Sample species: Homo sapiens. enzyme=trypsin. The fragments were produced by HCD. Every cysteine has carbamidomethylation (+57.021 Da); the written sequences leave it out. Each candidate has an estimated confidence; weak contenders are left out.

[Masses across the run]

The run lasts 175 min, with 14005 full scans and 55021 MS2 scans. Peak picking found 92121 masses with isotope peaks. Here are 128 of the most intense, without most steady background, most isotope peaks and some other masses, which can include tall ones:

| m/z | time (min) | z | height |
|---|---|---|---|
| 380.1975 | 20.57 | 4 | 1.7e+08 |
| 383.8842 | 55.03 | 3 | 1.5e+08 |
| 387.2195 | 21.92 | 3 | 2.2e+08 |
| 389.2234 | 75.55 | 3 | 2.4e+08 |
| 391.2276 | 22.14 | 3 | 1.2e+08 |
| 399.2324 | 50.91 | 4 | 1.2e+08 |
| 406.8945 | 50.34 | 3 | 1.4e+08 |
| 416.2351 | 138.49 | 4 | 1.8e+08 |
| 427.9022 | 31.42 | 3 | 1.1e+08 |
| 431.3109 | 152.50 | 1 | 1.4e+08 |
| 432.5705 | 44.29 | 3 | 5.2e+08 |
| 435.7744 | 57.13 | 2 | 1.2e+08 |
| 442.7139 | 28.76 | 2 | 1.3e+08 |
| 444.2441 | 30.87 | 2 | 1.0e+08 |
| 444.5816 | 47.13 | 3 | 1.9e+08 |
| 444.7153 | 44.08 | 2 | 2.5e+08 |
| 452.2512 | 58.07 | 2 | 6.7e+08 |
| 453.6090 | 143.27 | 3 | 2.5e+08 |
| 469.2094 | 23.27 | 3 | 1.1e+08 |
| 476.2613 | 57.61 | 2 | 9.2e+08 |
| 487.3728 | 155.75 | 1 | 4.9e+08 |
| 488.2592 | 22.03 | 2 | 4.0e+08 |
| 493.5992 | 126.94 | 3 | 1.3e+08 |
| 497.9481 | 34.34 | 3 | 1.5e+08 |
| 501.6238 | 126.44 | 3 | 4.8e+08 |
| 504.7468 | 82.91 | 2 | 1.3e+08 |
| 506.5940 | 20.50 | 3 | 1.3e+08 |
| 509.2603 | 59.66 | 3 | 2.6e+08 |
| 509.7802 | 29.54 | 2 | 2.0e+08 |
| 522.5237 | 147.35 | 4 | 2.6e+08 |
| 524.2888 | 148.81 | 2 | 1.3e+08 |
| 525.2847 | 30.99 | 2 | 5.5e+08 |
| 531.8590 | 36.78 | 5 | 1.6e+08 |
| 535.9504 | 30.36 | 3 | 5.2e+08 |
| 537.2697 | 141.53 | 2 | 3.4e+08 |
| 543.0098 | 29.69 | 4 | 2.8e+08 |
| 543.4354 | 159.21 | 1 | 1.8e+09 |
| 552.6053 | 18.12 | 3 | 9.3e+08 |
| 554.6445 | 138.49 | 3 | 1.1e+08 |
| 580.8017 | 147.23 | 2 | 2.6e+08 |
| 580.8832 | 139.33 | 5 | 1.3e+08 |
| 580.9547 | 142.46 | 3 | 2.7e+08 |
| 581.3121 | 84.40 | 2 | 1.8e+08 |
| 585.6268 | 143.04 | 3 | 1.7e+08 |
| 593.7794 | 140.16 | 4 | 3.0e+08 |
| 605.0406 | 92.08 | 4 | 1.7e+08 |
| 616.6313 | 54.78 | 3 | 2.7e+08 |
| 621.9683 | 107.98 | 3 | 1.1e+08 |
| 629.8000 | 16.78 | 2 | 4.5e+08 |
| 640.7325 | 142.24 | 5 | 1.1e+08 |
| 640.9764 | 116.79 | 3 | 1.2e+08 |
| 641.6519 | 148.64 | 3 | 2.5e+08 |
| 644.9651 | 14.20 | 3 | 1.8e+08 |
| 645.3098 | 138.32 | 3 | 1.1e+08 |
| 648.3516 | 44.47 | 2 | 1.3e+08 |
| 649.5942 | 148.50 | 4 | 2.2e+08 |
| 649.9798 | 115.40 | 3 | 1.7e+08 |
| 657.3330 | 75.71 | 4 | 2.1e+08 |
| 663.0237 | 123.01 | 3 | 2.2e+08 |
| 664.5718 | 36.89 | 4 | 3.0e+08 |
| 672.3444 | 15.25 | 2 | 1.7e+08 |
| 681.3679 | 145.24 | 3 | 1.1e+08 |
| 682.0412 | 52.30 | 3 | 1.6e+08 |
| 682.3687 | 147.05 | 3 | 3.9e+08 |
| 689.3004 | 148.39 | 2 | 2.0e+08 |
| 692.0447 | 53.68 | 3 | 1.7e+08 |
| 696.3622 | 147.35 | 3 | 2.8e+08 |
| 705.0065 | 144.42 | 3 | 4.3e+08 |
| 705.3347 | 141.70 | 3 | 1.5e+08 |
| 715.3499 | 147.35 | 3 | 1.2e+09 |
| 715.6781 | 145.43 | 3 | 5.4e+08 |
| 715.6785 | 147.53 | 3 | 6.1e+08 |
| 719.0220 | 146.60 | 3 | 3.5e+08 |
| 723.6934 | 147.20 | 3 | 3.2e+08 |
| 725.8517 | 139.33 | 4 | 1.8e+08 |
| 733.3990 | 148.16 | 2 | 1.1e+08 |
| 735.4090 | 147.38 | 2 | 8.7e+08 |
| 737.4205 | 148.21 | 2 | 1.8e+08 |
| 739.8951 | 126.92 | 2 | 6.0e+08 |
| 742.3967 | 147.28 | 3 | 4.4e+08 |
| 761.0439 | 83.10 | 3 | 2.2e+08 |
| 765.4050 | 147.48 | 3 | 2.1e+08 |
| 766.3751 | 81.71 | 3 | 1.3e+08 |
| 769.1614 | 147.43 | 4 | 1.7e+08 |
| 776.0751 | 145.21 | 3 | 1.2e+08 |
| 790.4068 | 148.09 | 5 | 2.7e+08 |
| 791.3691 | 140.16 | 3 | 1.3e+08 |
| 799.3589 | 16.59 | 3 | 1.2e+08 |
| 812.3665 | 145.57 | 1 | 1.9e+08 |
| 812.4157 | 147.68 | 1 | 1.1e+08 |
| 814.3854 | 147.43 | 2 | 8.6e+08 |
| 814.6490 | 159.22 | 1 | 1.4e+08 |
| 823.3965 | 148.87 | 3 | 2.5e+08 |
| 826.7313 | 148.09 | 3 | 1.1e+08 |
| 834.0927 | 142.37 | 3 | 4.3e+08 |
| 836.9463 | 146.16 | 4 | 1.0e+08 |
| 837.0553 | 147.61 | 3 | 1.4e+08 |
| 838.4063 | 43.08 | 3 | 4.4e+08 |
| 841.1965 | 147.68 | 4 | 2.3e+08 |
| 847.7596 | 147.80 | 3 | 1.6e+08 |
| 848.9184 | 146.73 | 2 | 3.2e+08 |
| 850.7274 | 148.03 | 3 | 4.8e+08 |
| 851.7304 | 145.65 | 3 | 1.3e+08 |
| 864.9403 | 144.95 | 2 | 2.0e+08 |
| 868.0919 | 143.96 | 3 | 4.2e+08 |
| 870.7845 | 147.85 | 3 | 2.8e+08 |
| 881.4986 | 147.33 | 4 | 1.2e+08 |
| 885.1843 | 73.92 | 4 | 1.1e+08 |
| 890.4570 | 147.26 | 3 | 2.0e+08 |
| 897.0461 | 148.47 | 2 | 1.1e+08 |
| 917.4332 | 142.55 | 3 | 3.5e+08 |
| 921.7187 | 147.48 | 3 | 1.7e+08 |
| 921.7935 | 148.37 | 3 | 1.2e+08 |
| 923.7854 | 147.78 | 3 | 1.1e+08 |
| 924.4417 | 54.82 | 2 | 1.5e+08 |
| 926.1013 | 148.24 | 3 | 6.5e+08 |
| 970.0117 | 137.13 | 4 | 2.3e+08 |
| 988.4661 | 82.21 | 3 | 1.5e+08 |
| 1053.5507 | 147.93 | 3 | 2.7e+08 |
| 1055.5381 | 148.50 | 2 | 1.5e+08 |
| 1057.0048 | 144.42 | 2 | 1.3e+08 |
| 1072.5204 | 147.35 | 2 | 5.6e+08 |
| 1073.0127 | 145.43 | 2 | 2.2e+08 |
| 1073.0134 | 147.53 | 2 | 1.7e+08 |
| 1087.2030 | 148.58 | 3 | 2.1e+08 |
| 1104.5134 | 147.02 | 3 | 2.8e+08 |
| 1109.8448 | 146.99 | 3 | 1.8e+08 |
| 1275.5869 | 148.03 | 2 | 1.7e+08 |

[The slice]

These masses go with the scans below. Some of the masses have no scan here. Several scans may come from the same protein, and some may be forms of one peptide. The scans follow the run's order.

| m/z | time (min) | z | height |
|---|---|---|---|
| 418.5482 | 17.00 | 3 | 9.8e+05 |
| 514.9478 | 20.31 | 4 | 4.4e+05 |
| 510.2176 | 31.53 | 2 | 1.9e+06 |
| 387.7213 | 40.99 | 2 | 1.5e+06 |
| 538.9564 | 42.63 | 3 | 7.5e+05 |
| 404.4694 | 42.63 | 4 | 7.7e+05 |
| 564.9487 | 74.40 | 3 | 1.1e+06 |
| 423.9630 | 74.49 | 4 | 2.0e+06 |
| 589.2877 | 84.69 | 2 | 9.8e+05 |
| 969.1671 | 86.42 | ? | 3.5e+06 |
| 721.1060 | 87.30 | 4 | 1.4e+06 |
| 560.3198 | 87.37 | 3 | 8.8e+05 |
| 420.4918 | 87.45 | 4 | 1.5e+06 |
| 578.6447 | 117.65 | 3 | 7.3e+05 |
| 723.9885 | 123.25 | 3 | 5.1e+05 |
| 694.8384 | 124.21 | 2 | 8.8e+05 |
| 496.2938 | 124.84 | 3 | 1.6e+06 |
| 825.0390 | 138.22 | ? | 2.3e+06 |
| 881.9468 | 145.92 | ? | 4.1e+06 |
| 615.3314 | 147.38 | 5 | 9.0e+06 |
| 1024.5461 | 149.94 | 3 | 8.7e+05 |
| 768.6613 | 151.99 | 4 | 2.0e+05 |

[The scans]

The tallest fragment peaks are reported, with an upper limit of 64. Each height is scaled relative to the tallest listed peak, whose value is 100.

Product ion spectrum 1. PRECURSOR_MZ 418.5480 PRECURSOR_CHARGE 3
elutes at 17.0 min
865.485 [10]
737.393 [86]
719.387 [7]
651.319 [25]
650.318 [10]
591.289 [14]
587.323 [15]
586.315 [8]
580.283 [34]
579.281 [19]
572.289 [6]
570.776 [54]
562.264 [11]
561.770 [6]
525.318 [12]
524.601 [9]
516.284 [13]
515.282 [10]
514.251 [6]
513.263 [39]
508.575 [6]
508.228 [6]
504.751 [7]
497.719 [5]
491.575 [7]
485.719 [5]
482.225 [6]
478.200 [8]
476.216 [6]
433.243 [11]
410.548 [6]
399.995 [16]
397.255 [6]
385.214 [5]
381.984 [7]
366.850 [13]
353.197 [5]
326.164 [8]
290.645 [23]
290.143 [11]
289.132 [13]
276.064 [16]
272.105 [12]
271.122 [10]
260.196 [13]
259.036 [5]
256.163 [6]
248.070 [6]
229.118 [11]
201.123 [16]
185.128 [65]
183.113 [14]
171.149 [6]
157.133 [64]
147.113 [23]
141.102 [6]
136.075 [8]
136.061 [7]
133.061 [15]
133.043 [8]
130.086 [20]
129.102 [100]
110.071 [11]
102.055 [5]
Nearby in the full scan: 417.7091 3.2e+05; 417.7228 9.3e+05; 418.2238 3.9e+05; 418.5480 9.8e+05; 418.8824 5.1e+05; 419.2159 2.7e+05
Suggested sequence: LDCKPDQHLK, 99%
Source protein: Zinc finger FYVE domain-containing protein 1 (ZFYVE1, Q9HBF4)
Peak assignments: 147.113 is y1, 260.196 is y2, 397.255 is y3, 525.318 is y4, 737.393 is y6, 865.485 is y7, 433.243 is y7++, 513.263 is y8++, 570.776 is y9++, 229.118 is b2, 497.719 is b8++, 129.102 is y1-H2O, 130.086 is y1-NH3, 719.387 is y6-H2O, 504.751 is y8-NH3++, 561.770 is y9-H2O++, 562.264 is y9-NH3++, 201.123 is a2, 478.200 is internal PDQH, 591.289 is internal PDQHL, 110.071 is imm H, 133.043 is imm C(cam)

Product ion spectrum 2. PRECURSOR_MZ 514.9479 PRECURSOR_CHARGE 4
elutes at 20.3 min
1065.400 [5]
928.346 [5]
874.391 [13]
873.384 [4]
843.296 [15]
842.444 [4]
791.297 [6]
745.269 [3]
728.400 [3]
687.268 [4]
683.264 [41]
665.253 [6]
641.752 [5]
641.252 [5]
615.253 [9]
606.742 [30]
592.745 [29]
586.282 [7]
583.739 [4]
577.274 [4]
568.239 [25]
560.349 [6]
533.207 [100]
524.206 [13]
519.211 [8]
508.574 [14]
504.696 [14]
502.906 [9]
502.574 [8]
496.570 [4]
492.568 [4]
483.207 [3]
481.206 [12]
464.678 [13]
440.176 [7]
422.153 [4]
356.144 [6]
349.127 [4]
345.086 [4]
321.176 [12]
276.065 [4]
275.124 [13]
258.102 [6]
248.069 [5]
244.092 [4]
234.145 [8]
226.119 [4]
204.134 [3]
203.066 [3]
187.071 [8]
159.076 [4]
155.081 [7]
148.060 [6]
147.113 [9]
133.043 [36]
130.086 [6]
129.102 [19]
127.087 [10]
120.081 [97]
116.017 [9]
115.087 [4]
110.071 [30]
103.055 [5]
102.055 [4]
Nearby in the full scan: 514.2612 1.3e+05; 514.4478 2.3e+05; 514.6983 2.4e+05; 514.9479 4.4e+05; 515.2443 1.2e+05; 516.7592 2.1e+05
Suggested sequence: HHCRACGEGFCDSCSSK picked at isotope +2, 99%
Source protein: Zinc finger FYVE domain-containing protein 1 (ZFYVE1, Q9HBF4)
Peak assignments: 147.113 is y1, 234.145 is y2, 321.176 is y3, 481.206 is y4, 568.239 is y5, 683.264 is y6, 843.296 is y7, 422.153 is y7++, 275.124 is b2, 440.176 is b7++, 504.696 is b8++, 1065.400 is b9, 533.207 is b9++, 606.742 is b10++, 129.102 is y1-H2O, 130.086 is y1-NH3, 665.253 is y6-H2O, 159.076 is internal GE-CO, 187.071 is internal GE, 203.066 is internal DS, 244.092 is internal GEG, 248.069 is internal SC, 276.065 is internal CD, 102.055 is imm E, 110.071 is imm H, 120.081 is imm F, 133.043 is imm C(cam)

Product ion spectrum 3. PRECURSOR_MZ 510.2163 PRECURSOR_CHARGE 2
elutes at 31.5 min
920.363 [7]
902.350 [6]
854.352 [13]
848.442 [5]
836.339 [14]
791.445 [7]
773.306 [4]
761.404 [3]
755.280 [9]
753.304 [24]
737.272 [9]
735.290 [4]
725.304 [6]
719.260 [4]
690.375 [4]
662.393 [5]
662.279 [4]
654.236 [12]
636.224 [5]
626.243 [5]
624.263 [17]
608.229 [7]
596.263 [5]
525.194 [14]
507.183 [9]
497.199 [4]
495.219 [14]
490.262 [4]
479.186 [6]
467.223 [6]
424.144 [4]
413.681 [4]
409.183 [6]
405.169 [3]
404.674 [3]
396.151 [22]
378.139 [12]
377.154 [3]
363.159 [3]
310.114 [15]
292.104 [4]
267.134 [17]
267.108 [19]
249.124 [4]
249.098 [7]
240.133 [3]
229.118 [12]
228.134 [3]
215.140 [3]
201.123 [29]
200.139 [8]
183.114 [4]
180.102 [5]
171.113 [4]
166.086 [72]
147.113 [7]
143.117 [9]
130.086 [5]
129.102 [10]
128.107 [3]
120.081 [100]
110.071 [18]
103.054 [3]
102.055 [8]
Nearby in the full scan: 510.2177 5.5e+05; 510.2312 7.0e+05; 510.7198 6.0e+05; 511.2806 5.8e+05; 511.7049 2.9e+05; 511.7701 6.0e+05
Suggested sequence: no confident match

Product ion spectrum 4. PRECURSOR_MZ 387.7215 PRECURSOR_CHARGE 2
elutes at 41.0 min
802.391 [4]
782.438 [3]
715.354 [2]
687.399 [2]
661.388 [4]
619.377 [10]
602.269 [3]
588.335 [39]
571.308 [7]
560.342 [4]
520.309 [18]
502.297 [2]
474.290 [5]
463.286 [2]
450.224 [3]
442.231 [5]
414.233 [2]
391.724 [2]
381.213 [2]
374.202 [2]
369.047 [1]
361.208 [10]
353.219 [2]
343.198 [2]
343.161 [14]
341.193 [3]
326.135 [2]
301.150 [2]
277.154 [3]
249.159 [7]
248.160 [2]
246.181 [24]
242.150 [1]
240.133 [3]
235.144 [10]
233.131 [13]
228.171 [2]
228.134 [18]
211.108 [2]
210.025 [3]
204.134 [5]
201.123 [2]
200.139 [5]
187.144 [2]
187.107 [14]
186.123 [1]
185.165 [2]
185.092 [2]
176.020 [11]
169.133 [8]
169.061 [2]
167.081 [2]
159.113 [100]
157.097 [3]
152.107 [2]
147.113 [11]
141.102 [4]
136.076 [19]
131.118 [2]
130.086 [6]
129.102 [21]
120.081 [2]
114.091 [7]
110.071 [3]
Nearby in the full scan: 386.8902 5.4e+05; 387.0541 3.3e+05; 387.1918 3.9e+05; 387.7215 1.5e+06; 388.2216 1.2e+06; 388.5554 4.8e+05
Suggested sequence: SVNLDVK, 99%
Source protein: Alpha-crystallin B chain (CRYAB, P02511)
Peak assignments: 147.113 is y1, 246.181 is y2, 361.208 is y3, 474.290 is y4, 588.335 is y5, 687.399 is y6, 187.107 is b2, 301.150 is b3, 414.233 is b4, 129.102 is y1-H2O, 130.086 is y1-NH3, 228.171 is y2-H2O, 343.198 is y3-H2O, 571.308 is y5-NH3, 159.113 is a2, 200.139 is internal NL-CO, 228.134 is internal NL, 343.161 is internal NLD, 442.231 is internal VNLD

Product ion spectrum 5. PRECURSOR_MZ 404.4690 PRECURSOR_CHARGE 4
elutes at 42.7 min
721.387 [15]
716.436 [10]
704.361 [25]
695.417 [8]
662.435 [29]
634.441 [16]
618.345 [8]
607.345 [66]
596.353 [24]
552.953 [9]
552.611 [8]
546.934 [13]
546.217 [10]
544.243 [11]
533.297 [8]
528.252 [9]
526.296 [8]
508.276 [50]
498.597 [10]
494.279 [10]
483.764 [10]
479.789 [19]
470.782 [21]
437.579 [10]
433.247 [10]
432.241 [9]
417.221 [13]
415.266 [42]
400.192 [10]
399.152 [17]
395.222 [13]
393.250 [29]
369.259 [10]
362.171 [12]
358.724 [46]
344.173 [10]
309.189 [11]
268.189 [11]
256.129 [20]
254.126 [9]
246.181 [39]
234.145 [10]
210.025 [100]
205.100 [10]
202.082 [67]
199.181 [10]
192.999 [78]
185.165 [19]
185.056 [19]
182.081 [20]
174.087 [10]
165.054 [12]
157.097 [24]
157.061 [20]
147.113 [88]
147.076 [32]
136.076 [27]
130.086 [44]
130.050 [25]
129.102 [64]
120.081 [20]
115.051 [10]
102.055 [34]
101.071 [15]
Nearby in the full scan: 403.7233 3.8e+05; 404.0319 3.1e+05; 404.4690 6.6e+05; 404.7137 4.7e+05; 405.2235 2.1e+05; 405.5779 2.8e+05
Suggested sequence: NREQEEIVRLNSK, 99%
Source protein: Intersectin-2 (ITSN2, Q9NZM3)
Peak assignments: 147.113 is y1, 234.145 is y2, 309.189 is y5++, 716.436 is y6, 358.724 is y6++, 415.266 is y7++, 479.789 is y8++, 400.192 is b3, 528.252 is b4, 129.102 is y1-H2O, 130.086 is y1-NH3, 470.782 is y8-H2O++, 254.126 is b2-NH3, 369.259 is internal IVR, 101.071 is imm Q, 102.055 is imm E
Likely interfering peptide: SNVDFVK (2+), giving 202.082 is b2, 246.181 is y2, 393.250 is y3, 508.276 is y4, 607.345 is y5, 721.387 is y6

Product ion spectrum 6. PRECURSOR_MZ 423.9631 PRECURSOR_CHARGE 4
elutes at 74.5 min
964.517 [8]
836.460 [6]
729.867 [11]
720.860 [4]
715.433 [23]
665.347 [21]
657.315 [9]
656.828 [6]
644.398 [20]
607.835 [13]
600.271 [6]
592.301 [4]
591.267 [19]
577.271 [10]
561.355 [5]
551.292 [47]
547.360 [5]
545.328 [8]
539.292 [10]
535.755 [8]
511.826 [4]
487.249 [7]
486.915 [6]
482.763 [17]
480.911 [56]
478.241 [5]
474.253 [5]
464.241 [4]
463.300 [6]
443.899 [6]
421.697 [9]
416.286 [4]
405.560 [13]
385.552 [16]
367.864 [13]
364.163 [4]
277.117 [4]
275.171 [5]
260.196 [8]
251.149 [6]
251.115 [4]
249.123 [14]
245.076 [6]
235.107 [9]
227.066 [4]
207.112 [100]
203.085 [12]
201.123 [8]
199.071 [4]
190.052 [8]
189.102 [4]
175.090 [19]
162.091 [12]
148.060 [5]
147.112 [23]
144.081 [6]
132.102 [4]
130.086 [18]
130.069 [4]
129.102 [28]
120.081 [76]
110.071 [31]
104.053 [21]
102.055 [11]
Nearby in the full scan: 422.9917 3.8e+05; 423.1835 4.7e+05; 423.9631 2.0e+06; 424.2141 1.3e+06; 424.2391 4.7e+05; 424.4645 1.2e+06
Suggested sequence: SFEDIHQYREQIK, 99%
Source protein: GTPase HRas (HRAS, P01112)
Peak assignments: 147.112 is y1, 260.196 is y2, 836.460 is y6, 964.517 is y7, 482.763 is y7++, 551.292 is y8++, 367.864 is y8+++, 607.835 is y9++, 405.560 is y9+++, 665.347 is y10++, 443.899 is y10+++, 729.867 is y11++, 486.915 is y11+++, 235.107 is b2, 129.102 is y1-H2O, 130.086 is y1-NH3, 474.253 is y7-NH3++, 656.828 is y10-NH3++, 720.860 is y11-H2O++, 207.112 is a2, 227.066 is internal ED-H2O, 245.076 is internal ED, 249.123 is internal FE-CO, 251.149 is internal IH, 277.117 is internal FE, 577.271 is internal QYRE, 102.055 is imm E, 110.071 is imm H, 120.081 is imm F, 487.249 is y11+++ isotope

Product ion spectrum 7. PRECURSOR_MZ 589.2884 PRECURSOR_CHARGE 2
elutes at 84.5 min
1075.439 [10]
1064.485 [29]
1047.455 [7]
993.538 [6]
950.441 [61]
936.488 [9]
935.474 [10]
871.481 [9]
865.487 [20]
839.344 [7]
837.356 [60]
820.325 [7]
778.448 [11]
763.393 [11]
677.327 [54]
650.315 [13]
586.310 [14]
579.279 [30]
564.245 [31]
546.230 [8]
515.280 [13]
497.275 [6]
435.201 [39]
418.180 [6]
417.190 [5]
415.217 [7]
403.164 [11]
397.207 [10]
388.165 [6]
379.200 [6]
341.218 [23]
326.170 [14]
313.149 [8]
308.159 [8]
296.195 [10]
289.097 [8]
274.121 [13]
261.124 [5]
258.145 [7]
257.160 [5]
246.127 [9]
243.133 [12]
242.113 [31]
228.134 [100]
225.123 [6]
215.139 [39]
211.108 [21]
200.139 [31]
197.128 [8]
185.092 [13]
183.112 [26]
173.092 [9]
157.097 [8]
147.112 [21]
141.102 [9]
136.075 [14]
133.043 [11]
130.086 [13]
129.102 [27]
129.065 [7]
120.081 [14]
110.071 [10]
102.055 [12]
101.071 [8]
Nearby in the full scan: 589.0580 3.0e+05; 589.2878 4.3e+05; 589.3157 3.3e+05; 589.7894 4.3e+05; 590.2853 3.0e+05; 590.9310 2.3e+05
Suggested sequence: INLCLECQK, 99%
Source protein: Zinc finger FYVE domain-containing protein 1 (ZFYVE1, Q9HBF4)
Peak assignments: 147.112 is y1, 435.201 is y3, 564.245 is y4, 677.327 is y5, 837.356 is y6, 950.441 is y7, 1064.485 is y8, 228.134 is b2, 341.218 is b3, 129.102 is y1-H2O, 130.086 is y1-NH3, 257.160 is y2-H2O, 258.145 is y2-NH3, 417.190 is y3-H2O, 546.230 is y4-H2O, 820.325 is y6-NH3, 1047.455 is y8-NH3, 211.108 is b2-NH3, 200.139 is a2, 215.139 is internal LE-CO, 225.123 is internal LE-H2O, 243.133 is internal LE, 246.127 is internal LC-CO, 274.121 is internal LC, 289.097 is internal CQ, 388.165 is internal NLC, 403.164 is internal CLE, 101.071 is imm Q, 102.055 is imm E, 133.043 is imm C(cam)

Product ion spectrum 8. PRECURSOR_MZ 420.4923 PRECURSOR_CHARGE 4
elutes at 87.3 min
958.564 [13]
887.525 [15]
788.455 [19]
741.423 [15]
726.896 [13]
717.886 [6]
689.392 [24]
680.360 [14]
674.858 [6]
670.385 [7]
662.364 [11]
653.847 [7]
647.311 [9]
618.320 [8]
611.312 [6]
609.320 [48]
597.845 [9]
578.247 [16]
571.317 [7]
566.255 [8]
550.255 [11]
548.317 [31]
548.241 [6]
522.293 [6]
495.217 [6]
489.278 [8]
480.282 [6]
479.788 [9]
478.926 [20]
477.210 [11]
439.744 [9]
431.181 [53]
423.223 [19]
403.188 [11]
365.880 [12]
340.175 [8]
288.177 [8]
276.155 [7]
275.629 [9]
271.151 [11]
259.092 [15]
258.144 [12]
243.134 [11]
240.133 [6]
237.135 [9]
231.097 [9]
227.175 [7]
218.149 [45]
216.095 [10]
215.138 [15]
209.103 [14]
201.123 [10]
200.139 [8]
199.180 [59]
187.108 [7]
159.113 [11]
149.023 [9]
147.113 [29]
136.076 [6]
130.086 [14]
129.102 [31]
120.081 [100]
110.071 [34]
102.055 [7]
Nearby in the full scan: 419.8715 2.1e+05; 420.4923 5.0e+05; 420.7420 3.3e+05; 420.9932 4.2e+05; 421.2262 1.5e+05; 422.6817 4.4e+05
Suggested sequence: LIEEVHAVVTVRDAK, 99%
Source protein: AP-2 complex subunit sigma (AP2S1, P53680)
Peak assignments: 147.113 is y1, 218.149 is y2, 489.278 is y4, 689.392 is y6, 788.455 is y7, 887.525 is y8, 958.564 is y9, 479.788 is y9++, 548.317 is y10++, 365.880 is y10+++, 597.845 is y11++, 662.364 is y12++, 726.896 is y13++, 227.175 is b2, 129.102 is y1-H2O, 130.086 is y1-NH3, 200.139 is y2-H2O, 201.123 is y2-NH3, 571.317 is y5-NH3, 653.847 is y12-NH3++, 717.886 is y13-H2O++, 199.180 is a2, 495.217 is internal EEVH, 102.055 is imm E, 110.071 is imm H

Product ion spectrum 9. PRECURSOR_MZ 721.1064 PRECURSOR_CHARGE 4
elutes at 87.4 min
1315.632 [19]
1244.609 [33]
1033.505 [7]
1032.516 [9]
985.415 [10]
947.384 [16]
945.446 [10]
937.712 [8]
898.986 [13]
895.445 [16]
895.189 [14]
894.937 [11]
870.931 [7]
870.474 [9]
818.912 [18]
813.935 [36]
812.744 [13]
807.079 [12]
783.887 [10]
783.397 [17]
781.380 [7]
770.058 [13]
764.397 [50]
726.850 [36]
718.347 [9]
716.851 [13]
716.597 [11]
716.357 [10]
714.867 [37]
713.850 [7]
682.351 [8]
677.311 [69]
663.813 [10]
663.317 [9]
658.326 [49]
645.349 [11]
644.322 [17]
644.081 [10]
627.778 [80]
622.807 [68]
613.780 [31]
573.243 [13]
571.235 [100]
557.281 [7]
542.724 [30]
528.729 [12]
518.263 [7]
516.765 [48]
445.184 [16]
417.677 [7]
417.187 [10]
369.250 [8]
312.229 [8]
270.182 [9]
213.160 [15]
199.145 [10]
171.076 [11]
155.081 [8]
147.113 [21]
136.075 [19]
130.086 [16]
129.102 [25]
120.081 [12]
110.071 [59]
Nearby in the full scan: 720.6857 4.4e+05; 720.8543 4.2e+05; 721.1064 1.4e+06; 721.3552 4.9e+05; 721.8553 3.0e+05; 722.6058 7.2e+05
Suggested sequence: SGYHQSASEHGLVVIAPDTSPRGCNIK picked at isotope +1, 90%
Source protein: S-formylglutathione hydrolase (ESD, P10768)
Peak assignments: 147.113 is y1, 1032.516 is y9, 516.765 is y9++, 1244.609 is y11, 622.807 is y11++, 1315.632 is y12, 658.326 is y12++, 714.867 is y13++, 764.397 is y14++, 813.935 is y15++, 870.474 is y16++, 898.986 is y17++, 645.349 is y18+++, 770.058 is y22+++, 812.744 is y23+++, 644.081 is y24++++, 445.184 is b4, 573.243 is b5, 947.384 is b9, 542.724 is b10++, 571.235 is b11++, 627.778 is b12++, 677.311 is b13++, 726.850 is b14++, 783.397 is b15++, 818.912 is b16++, 129.102 is y1-H2O, 130.086 is y1-NH3, 417.187 is a4, 716.357 is precursor-H2O++++, 716.597 is precursor-NH3++++, 199.145 is internal VV, 213.160 is internal LV, 270.182 is internal GLV, 312.229 is internal LVV, 369.250 is internal GLVV, 110.071 is imm H, 136.075 is imm Y, 716.851 is precursor-NH3++++ isotope

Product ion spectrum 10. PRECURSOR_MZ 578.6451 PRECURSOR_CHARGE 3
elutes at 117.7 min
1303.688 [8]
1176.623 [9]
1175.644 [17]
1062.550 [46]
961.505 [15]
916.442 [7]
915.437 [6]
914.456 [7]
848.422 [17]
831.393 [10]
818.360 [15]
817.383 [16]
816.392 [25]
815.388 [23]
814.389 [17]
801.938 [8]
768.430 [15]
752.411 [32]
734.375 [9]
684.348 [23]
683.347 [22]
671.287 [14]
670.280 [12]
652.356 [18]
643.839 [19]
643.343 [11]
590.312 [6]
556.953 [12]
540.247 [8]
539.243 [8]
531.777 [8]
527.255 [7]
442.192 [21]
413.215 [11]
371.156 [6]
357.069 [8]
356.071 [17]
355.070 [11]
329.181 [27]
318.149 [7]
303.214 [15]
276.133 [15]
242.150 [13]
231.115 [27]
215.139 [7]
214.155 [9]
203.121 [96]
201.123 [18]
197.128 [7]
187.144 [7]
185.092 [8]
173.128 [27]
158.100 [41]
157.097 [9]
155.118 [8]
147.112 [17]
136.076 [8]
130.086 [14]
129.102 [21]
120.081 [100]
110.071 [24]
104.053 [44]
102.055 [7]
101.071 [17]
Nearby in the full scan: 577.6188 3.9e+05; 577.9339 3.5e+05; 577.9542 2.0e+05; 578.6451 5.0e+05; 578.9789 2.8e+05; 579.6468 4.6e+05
Suggested sequence: MVSIQITLNNTTDRK, 99%
Source protein: AP-3 complex subunit beta-1 (AP3B1, O00203)
Peak assignments: 147.112 is y1, 303.214 is y2, 734.375 is y6, 848.422 is y7, 961.505 is y8, 1062.550 is y9, 531.777 is y9++, 1175.644 is y10, 1303.688 is y11, 652.356 is y11++, 752.411 is y13++, 801.938 is y14++, 231.115 is b2, 318.149 is b3, 129.102 is y1-H2O, 130.086 is y1-NH3, 831.393 is y7-NH3, 643.343 is y11-H2O++, 643.839 is y11-NH3++, 413.215 is b4-H2O, 203.121 is a2, 329.181 is internal SIQ, 101.071 is imm Q, 104.053 is imm M

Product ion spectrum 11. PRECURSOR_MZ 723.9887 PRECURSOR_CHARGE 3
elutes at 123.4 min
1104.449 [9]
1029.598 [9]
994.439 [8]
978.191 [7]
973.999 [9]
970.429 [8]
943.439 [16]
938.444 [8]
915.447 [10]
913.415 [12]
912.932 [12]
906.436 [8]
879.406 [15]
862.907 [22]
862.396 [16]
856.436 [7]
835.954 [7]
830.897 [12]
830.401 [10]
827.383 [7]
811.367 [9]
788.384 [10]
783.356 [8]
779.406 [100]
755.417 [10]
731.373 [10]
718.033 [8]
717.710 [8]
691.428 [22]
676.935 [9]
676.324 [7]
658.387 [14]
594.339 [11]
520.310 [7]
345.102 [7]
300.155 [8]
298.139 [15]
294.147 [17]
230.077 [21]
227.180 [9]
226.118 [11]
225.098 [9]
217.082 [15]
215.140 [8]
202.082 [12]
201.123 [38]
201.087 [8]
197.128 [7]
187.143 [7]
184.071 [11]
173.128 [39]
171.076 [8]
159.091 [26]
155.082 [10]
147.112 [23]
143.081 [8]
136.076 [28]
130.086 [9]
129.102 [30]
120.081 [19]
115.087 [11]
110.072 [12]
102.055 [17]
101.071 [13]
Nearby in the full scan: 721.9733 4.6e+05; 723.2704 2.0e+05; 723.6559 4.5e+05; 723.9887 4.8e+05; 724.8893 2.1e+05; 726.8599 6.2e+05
Suggested sequence: NDDTPNRQYWDEDLLM[Oxidation]K picked at isotope +1, 99%
Source protein: Secretogranin-2 (SCG2, P13521)
Peak assignments: 147.112 is y1, 294.147 is y2, 520.310 is y4, 879.406 is y7, 862.396 is y13++, 912.932 is y14++, 970.429 is y15++, 230.077 is b2, 345.102 is b3, 1104.449 is b9, 129.102 is y1-H2O, 130.086 is y1-NH3, 830.401 is y13-CH4SO++, 938.444 is y15-CH4SO++, 202.082 is a2, 101.071 is imm Q, 102.055 is imm E, 136.076 is imm Y, 159.091 is imm W, 830.897 is y13-CH4SO++ isotope

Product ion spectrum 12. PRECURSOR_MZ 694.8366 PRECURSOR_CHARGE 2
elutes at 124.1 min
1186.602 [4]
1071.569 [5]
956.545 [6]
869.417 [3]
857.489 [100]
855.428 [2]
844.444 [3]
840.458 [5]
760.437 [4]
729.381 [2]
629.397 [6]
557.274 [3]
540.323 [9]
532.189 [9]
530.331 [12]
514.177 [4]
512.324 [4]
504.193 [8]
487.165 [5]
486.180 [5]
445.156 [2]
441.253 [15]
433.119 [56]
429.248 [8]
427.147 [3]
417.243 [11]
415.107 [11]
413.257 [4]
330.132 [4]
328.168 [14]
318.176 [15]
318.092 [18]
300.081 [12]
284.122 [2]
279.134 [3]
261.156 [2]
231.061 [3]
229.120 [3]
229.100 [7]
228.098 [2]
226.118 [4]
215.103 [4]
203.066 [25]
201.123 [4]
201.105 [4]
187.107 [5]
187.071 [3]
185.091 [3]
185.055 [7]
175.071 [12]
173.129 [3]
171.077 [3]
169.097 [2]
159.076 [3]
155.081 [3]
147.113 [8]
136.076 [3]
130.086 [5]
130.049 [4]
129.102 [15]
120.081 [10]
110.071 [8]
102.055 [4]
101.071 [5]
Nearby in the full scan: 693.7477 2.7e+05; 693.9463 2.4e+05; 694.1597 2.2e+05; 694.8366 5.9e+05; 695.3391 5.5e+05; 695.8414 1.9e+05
Suggested sequence: DSDDVPMVLVGNK, 99%
Source protein: GTPase HRas (HRAS, P01112) (or a close relative)
Peak assignments: 147.113 is y1, 261.156 is y2, 318.176 is y3, 417.243 is y4, 530.331 is y5, 629.397 is y6, 760.437 is y7, 857.489 is y8, 429.248 is y8++, 956.545 is y9, 1071.569 is y10, 1186.602 is y11, 203.066 is b2, 318.092 is b3, 433.119 is b4, 532.189 is b5, 129.102 is y1-H2O, 130.086 is y1-NH3, 840.458 is y8-NH3, 185.055 is b2-H2O, 300.081 is b3-H2O, 415.107 is b4-H2O, 514.177 is b5-H2O, 175.071 is a2, 504.193 is a5, 187.107 is internal DV-CO, 201.105 is internal PM-CO, 215.103 is internal DV, 229.100 is internal PM, 231.061 is internal DD, 328.168 is internal VPM, 330.132 is internal DDV, 441.253 is internal PMVL, 540.323 is internal PMVLV

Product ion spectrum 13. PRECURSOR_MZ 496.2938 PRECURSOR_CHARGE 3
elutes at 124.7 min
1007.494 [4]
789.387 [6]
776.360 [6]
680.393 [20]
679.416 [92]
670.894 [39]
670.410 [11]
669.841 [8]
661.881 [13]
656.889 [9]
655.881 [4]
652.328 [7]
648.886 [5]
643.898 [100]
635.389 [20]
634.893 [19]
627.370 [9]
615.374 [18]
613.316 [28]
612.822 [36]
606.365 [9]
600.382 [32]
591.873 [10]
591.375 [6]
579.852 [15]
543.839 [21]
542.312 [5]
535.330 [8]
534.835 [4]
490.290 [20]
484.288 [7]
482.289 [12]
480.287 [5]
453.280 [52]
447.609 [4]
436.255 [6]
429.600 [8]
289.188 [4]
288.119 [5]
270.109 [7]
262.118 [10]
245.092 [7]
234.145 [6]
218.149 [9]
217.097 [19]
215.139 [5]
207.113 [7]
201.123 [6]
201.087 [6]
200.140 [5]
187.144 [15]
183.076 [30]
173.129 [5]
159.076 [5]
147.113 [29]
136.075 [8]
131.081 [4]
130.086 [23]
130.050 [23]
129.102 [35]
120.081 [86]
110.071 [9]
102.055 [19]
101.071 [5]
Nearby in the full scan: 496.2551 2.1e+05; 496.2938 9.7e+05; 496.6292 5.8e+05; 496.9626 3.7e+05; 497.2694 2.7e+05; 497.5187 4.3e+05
Suggested sequence: [Acetyl]-SASLVRATVRAVSK, 99%
Source protein: Iron-sulfur cluster assembly 1 homolog, mitochondrial (ISCA1, Q9BUE6)
Peak assignments: 147.113 is y1, 234.145 is y2, 543.839 is y10++, 600.382 is y11++, 643.898 is y12++, 429.600 is y12+++, 679.416 is y13++, 453.280 is y13+++, 130.050 is b1, 201.087 is b2, 288.119 is b3, 542.312 is b10++, 627.370 is b12++, 129.102 is y1-H2O, 130.086 is y1-NH3, 534.835 is y10-H2O++, 535.330 is y10-NH3++, 591.375 is y11-H2O++, 591.873 is y11-NH3++, 634.893 is y12-H2O++, 635.389 is y12-NH3++, 670.410 is y13-H2O++, 183.076 is b2-H2O, 270.109 is b3-H2O, 661.881 is b13-H2O++, 102.055 is a1, 490.290 is precursor-H2O+++, 131.081 is internal AS-CO, 159.076 is internal AS, 173.129 is internal SL-CO, 201.123 is internal SL

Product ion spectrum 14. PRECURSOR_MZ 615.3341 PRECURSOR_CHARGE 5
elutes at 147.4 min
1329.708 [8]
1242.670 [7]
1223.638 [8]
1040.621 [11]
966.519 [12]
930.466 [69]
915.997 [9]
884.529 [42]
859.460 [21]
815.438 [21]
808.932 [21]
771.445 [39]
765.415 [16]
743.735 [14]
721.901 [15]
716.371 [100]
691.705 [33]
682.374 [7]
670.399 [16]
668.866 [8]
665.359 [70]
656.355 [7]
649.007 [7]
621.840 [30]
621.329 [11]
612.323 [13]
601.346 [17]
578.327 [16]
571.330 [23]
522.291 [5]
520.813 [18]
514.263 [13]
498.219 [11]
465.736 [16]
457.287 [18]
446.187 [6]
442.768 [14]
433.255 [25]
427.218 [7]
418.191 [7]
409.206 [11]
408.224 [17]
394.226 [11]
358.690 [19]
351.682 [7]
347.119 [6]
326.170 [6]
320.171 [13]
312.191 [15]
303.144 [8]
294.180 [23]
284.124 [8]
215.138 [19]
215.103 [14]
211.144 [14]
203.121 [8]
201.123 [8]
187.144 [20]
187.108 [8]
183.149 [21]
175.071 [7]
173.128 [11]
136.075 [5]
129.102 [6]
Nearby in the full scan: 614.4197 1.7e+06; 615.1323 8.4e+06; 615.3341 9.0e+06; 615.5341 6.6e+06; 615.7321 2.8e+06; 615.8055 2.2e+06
Suggested sequence: YRIPADVDPLTITSSLSSDGVLTVNGPRK picked at isotope +1, 99%
Source protein: Alpha-crystallin B chain (CRYAB, P02511)
Peak assignments: 457.287 is y4, 571.330 is y5, 670.399 is y6, 771.445 is y7, 884.529 is y8, 442.768 is y8++, 1040.621 is y10, 520.813 is y10++, 578.327 is y11++, 1242.670 is y12, 621.840 is y12++, 1329.708 is y13, 665.359 is y13++, 721.901 is y14++, 765.415 is y15++, 808.932 is y16++, 859.460 is y17++, 915.997 is y18++, 966.519 is y19++, 682.374 is y20+++, 320.171 is b2, 433.255 is b3, 601.346 is b5, 716.371 is b6, 358.690 is b6++, 815.438 is b7, 408.224 is b7++, 930.466 is b8, 465.736 is b8++, 514.263 is b9++, 621.329 is b11++, 129.102 is y1-H2O, 656.355 is y13-H2O++, 303.144 is b2-NH3, 1223.638 is b11-H2O, 612.323 is b11-H2O++, 668.866 is b12-H2O++, 173.128 is internal SL-CO, 175.071 is internal SS, 183.149 is internal IP-CO, 187.108 is internal DV-CO, 187.144 is internal LT-CO, 201.123 is internal SL, 211.144 is internal IP, 215.103 is internal DV, 215.138 is internal LT, 284.124 is internal PAD, 294.180 is internal PLT-H2O, 312.191 is internal PLT, 326.170 is internal DPL, 347.119 is internal SSDG, 427.218 is internal DPLT, 498.219 is internal PADVD, 136.075 is imm Y

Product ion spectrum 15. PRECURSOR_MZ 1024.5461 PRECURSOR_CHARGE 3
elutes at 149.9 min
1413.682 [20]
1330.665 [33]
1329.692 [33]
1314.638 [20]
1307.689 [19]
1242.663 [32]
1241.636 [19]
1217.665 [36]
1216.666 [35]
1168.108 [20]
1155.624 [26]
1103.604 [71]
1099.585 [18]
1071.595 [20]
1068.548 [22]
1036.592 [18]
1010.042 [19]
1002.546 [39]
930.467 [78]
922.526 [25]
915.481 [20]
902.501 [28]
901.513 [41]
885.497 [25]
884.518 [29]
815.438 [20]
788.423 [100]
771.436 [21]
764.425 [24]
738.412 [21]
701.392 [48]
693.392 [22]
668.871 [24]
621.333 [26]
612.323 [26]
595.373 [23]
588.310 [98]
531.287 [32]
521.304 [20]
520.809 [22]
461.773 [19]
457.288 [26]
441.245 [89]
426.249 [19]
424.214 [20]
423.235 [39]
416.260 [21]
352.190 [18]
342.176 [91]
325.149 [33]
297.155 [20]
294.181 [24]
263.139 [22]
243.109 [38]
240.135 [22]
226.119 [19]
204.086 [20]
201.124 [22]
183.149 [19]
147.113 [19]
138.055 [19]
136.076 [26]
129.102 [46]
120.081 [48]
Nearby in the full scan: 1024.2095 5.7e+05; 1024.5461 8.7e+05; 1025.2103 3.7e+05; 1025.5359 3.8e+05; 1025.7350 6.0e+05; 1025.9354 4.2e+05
Suggested sequence: YRIPADVDPLTITSSLSSDGVLTVNGPRK, 90%
Source protein: Alpha-crystallin B chain (CRYAB, P02511)
Peak assignments: 147.113 is y1, 457.288 is y4, 771.436 is y7, 884.518 is y8, 520.809 is y10++, 1242.663 is y12, 1329.692 is y13, 1071.595 is y21++, 815.438 is b7, 930.467 is b8, 1241.636 is b11, 621.333 is b11++, 915.481 is b17++, 129.102 is y1-H2O, 612.323 is b11-H2O++, 668.871 is b12-H2O++, 136.076 is imm Y

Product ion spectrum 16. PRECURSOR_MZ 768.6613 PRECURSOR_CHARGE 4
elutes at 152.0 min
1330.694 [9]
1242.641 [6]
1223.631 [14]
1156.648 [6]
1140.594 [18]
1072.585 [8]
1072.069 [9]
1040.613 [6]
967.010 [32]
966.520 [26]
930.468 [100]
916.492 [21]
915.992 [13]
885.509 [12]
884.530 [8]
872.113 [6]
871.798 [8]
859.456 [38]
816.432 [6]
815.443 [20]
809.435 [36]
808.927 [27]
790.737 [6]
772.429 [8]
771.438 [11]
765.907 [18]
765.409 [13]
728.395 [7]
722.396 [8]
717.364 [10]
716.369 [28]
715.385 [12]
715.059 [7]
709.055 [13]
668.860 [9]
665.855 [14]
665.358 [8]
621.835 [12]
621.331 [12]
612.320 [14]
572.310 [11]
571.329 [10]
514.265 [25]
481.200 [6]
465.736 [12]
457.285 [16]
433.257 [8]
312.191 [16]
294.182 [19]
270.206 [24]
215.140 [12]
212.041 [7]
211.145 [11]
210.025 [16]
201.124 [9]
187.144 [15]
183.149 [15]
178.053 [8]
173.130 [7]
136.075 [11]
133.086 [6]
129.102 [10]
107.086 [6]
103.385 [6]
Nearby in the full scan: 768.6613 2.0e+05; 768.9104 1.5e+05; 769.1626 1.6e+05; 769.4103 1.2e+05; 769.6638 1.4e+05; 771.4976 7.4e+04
Same neutral mass as scan 15, at another charge, but 2 min later. Shared peaks include that scan's b7, b8, b11++, y4, y7 and y8.
Suggested sequence: YRIPADVDPLTITSSLSSDGVLTVNGPRK, 99%
Source protein: Alpha-crystallin B chain (CRYAB, P02511)
Peak assignments: 457.285 is y4, 571.329 is y5, 771.438 is y7, 884.530 is y8, 1040.613 is y10, 621.835 is y12++, 665.358 is y13++, 765.409 is y15++, 808.927 is y16++, 859.456 is y17++, 915.992 is y18++, 966.520 is y19++, 433.257 is b3, 716.369 is b6, 815.443 is b7, 930.468 is b8, 465.736 is b8++, 514.265 is b9++, 1140.594 is b10, 621.331 is b11++, 728.395 is b13++, 129.102 is y1-H2O, 1223.631 is b11-H2O, 612.320 is b11-H2O++, 668.860 is b12-H2O++, 1242.641 is b24-NH3++, 173.130 is internal SL-CO, 183.149 is internal IP-CO, 187.144 is internal LT-CO, 201.124 is internal SL, 211.145 is internal IP, 215.140 is internal LT, 294.182 is internal PLT-H2O, 312.191 is internal PLT, 136.075 is imm Y, 765.907 is y15++ isotope, 809.435 is y16++ isotope, 916.492 is y18++ isotope

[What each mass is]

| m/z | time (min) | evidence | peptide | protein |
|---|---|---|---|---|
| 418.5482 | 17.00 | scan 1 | LDCKPDQHLK | ZFYVE1 |
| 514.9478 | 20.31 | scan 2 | HHCRACGEGFCDSCSSK picked at isotope +2 | ZFYVE1 |
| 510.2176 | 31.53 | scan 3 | unknown | - |
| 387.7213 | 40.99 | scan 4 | SVNLDVK | CRYAB |
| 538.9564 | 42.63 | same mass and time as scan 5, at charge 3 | NREQEEIVRLNSK | ITSN2 |
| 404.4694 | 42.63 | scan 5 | NREQEEIVRLNSK | ITSN2 |
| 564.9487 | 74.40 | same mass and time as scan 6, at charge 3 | SFEDIHQYREQIK | HRAS |
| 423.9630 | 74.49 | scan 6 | SFEDIHQYREQIK | HRAS |
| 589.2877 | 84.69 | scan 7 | INLCLECQK | ZFYVE1 |
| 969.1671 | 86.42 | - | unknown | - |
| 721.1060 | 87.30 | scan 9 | SGYHQSASEHGLVVIAPDTSPRGCNIK picked at isotope +1 | ESD |
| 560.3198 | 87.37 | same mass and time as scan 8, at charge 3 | LIEEVHAVVTVRDAK | AP2S1 |
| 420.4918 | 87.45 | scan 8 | LIEEVHAVVTVRDAK | AP2S1 |
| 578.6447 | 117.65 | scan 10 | MVSIQITLNNTTDRK | AP3B1 |
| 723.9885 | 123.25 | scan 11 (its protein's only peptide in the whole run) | NDDTPNRQYWDEDLLM[Oxidation]K picked at isotope +1 | SCG2 (rests on one peptide) |
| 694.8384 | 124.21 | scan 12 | DSDDVPMVLVGNK | HRAS (or a close relative) |
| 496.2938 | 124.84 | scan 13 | [Acetyl]-SASLVRATVRAVSK | ISCA1 |
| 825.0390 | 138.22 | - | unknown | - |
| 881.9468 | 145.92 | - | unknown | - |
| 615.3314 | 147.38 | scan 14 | YRIPADVDPLTITSSLSSDGVLTVNGPRK picked at isotope +1 | CRYAB |
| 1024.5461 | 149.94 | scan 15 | YRIPADVDPLTITSSLSSDGVLTVNGPRK | CRYAB |
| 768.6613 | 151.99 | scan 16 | YRIPADVDPLTITSSLSSDGVLTVNGPRK | CRYAB |

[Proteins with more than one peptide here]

- Scans 1, 2 and 7: 3 peptides of Zinc finger FYVE domain-containing protein 1 (ZFYVE1, Q9HBF4). These scans cover residues 97-105, 172-181 and 618-634 of its 777 residues.
- Scans 4, 14, 15 and 16: 2 peptides of Alpha-crystallin B chain (CRYAB, P02511). These scans cover residues 76-82 and 122-150 of its 175 residues.
- Scans 6 and 12: 2 peptides of GTPase HRas (HRAS, P01112). These scans cover residues 89-101 and 105-117 of its 189 residues. 1 of the peptides could also come from a close relative.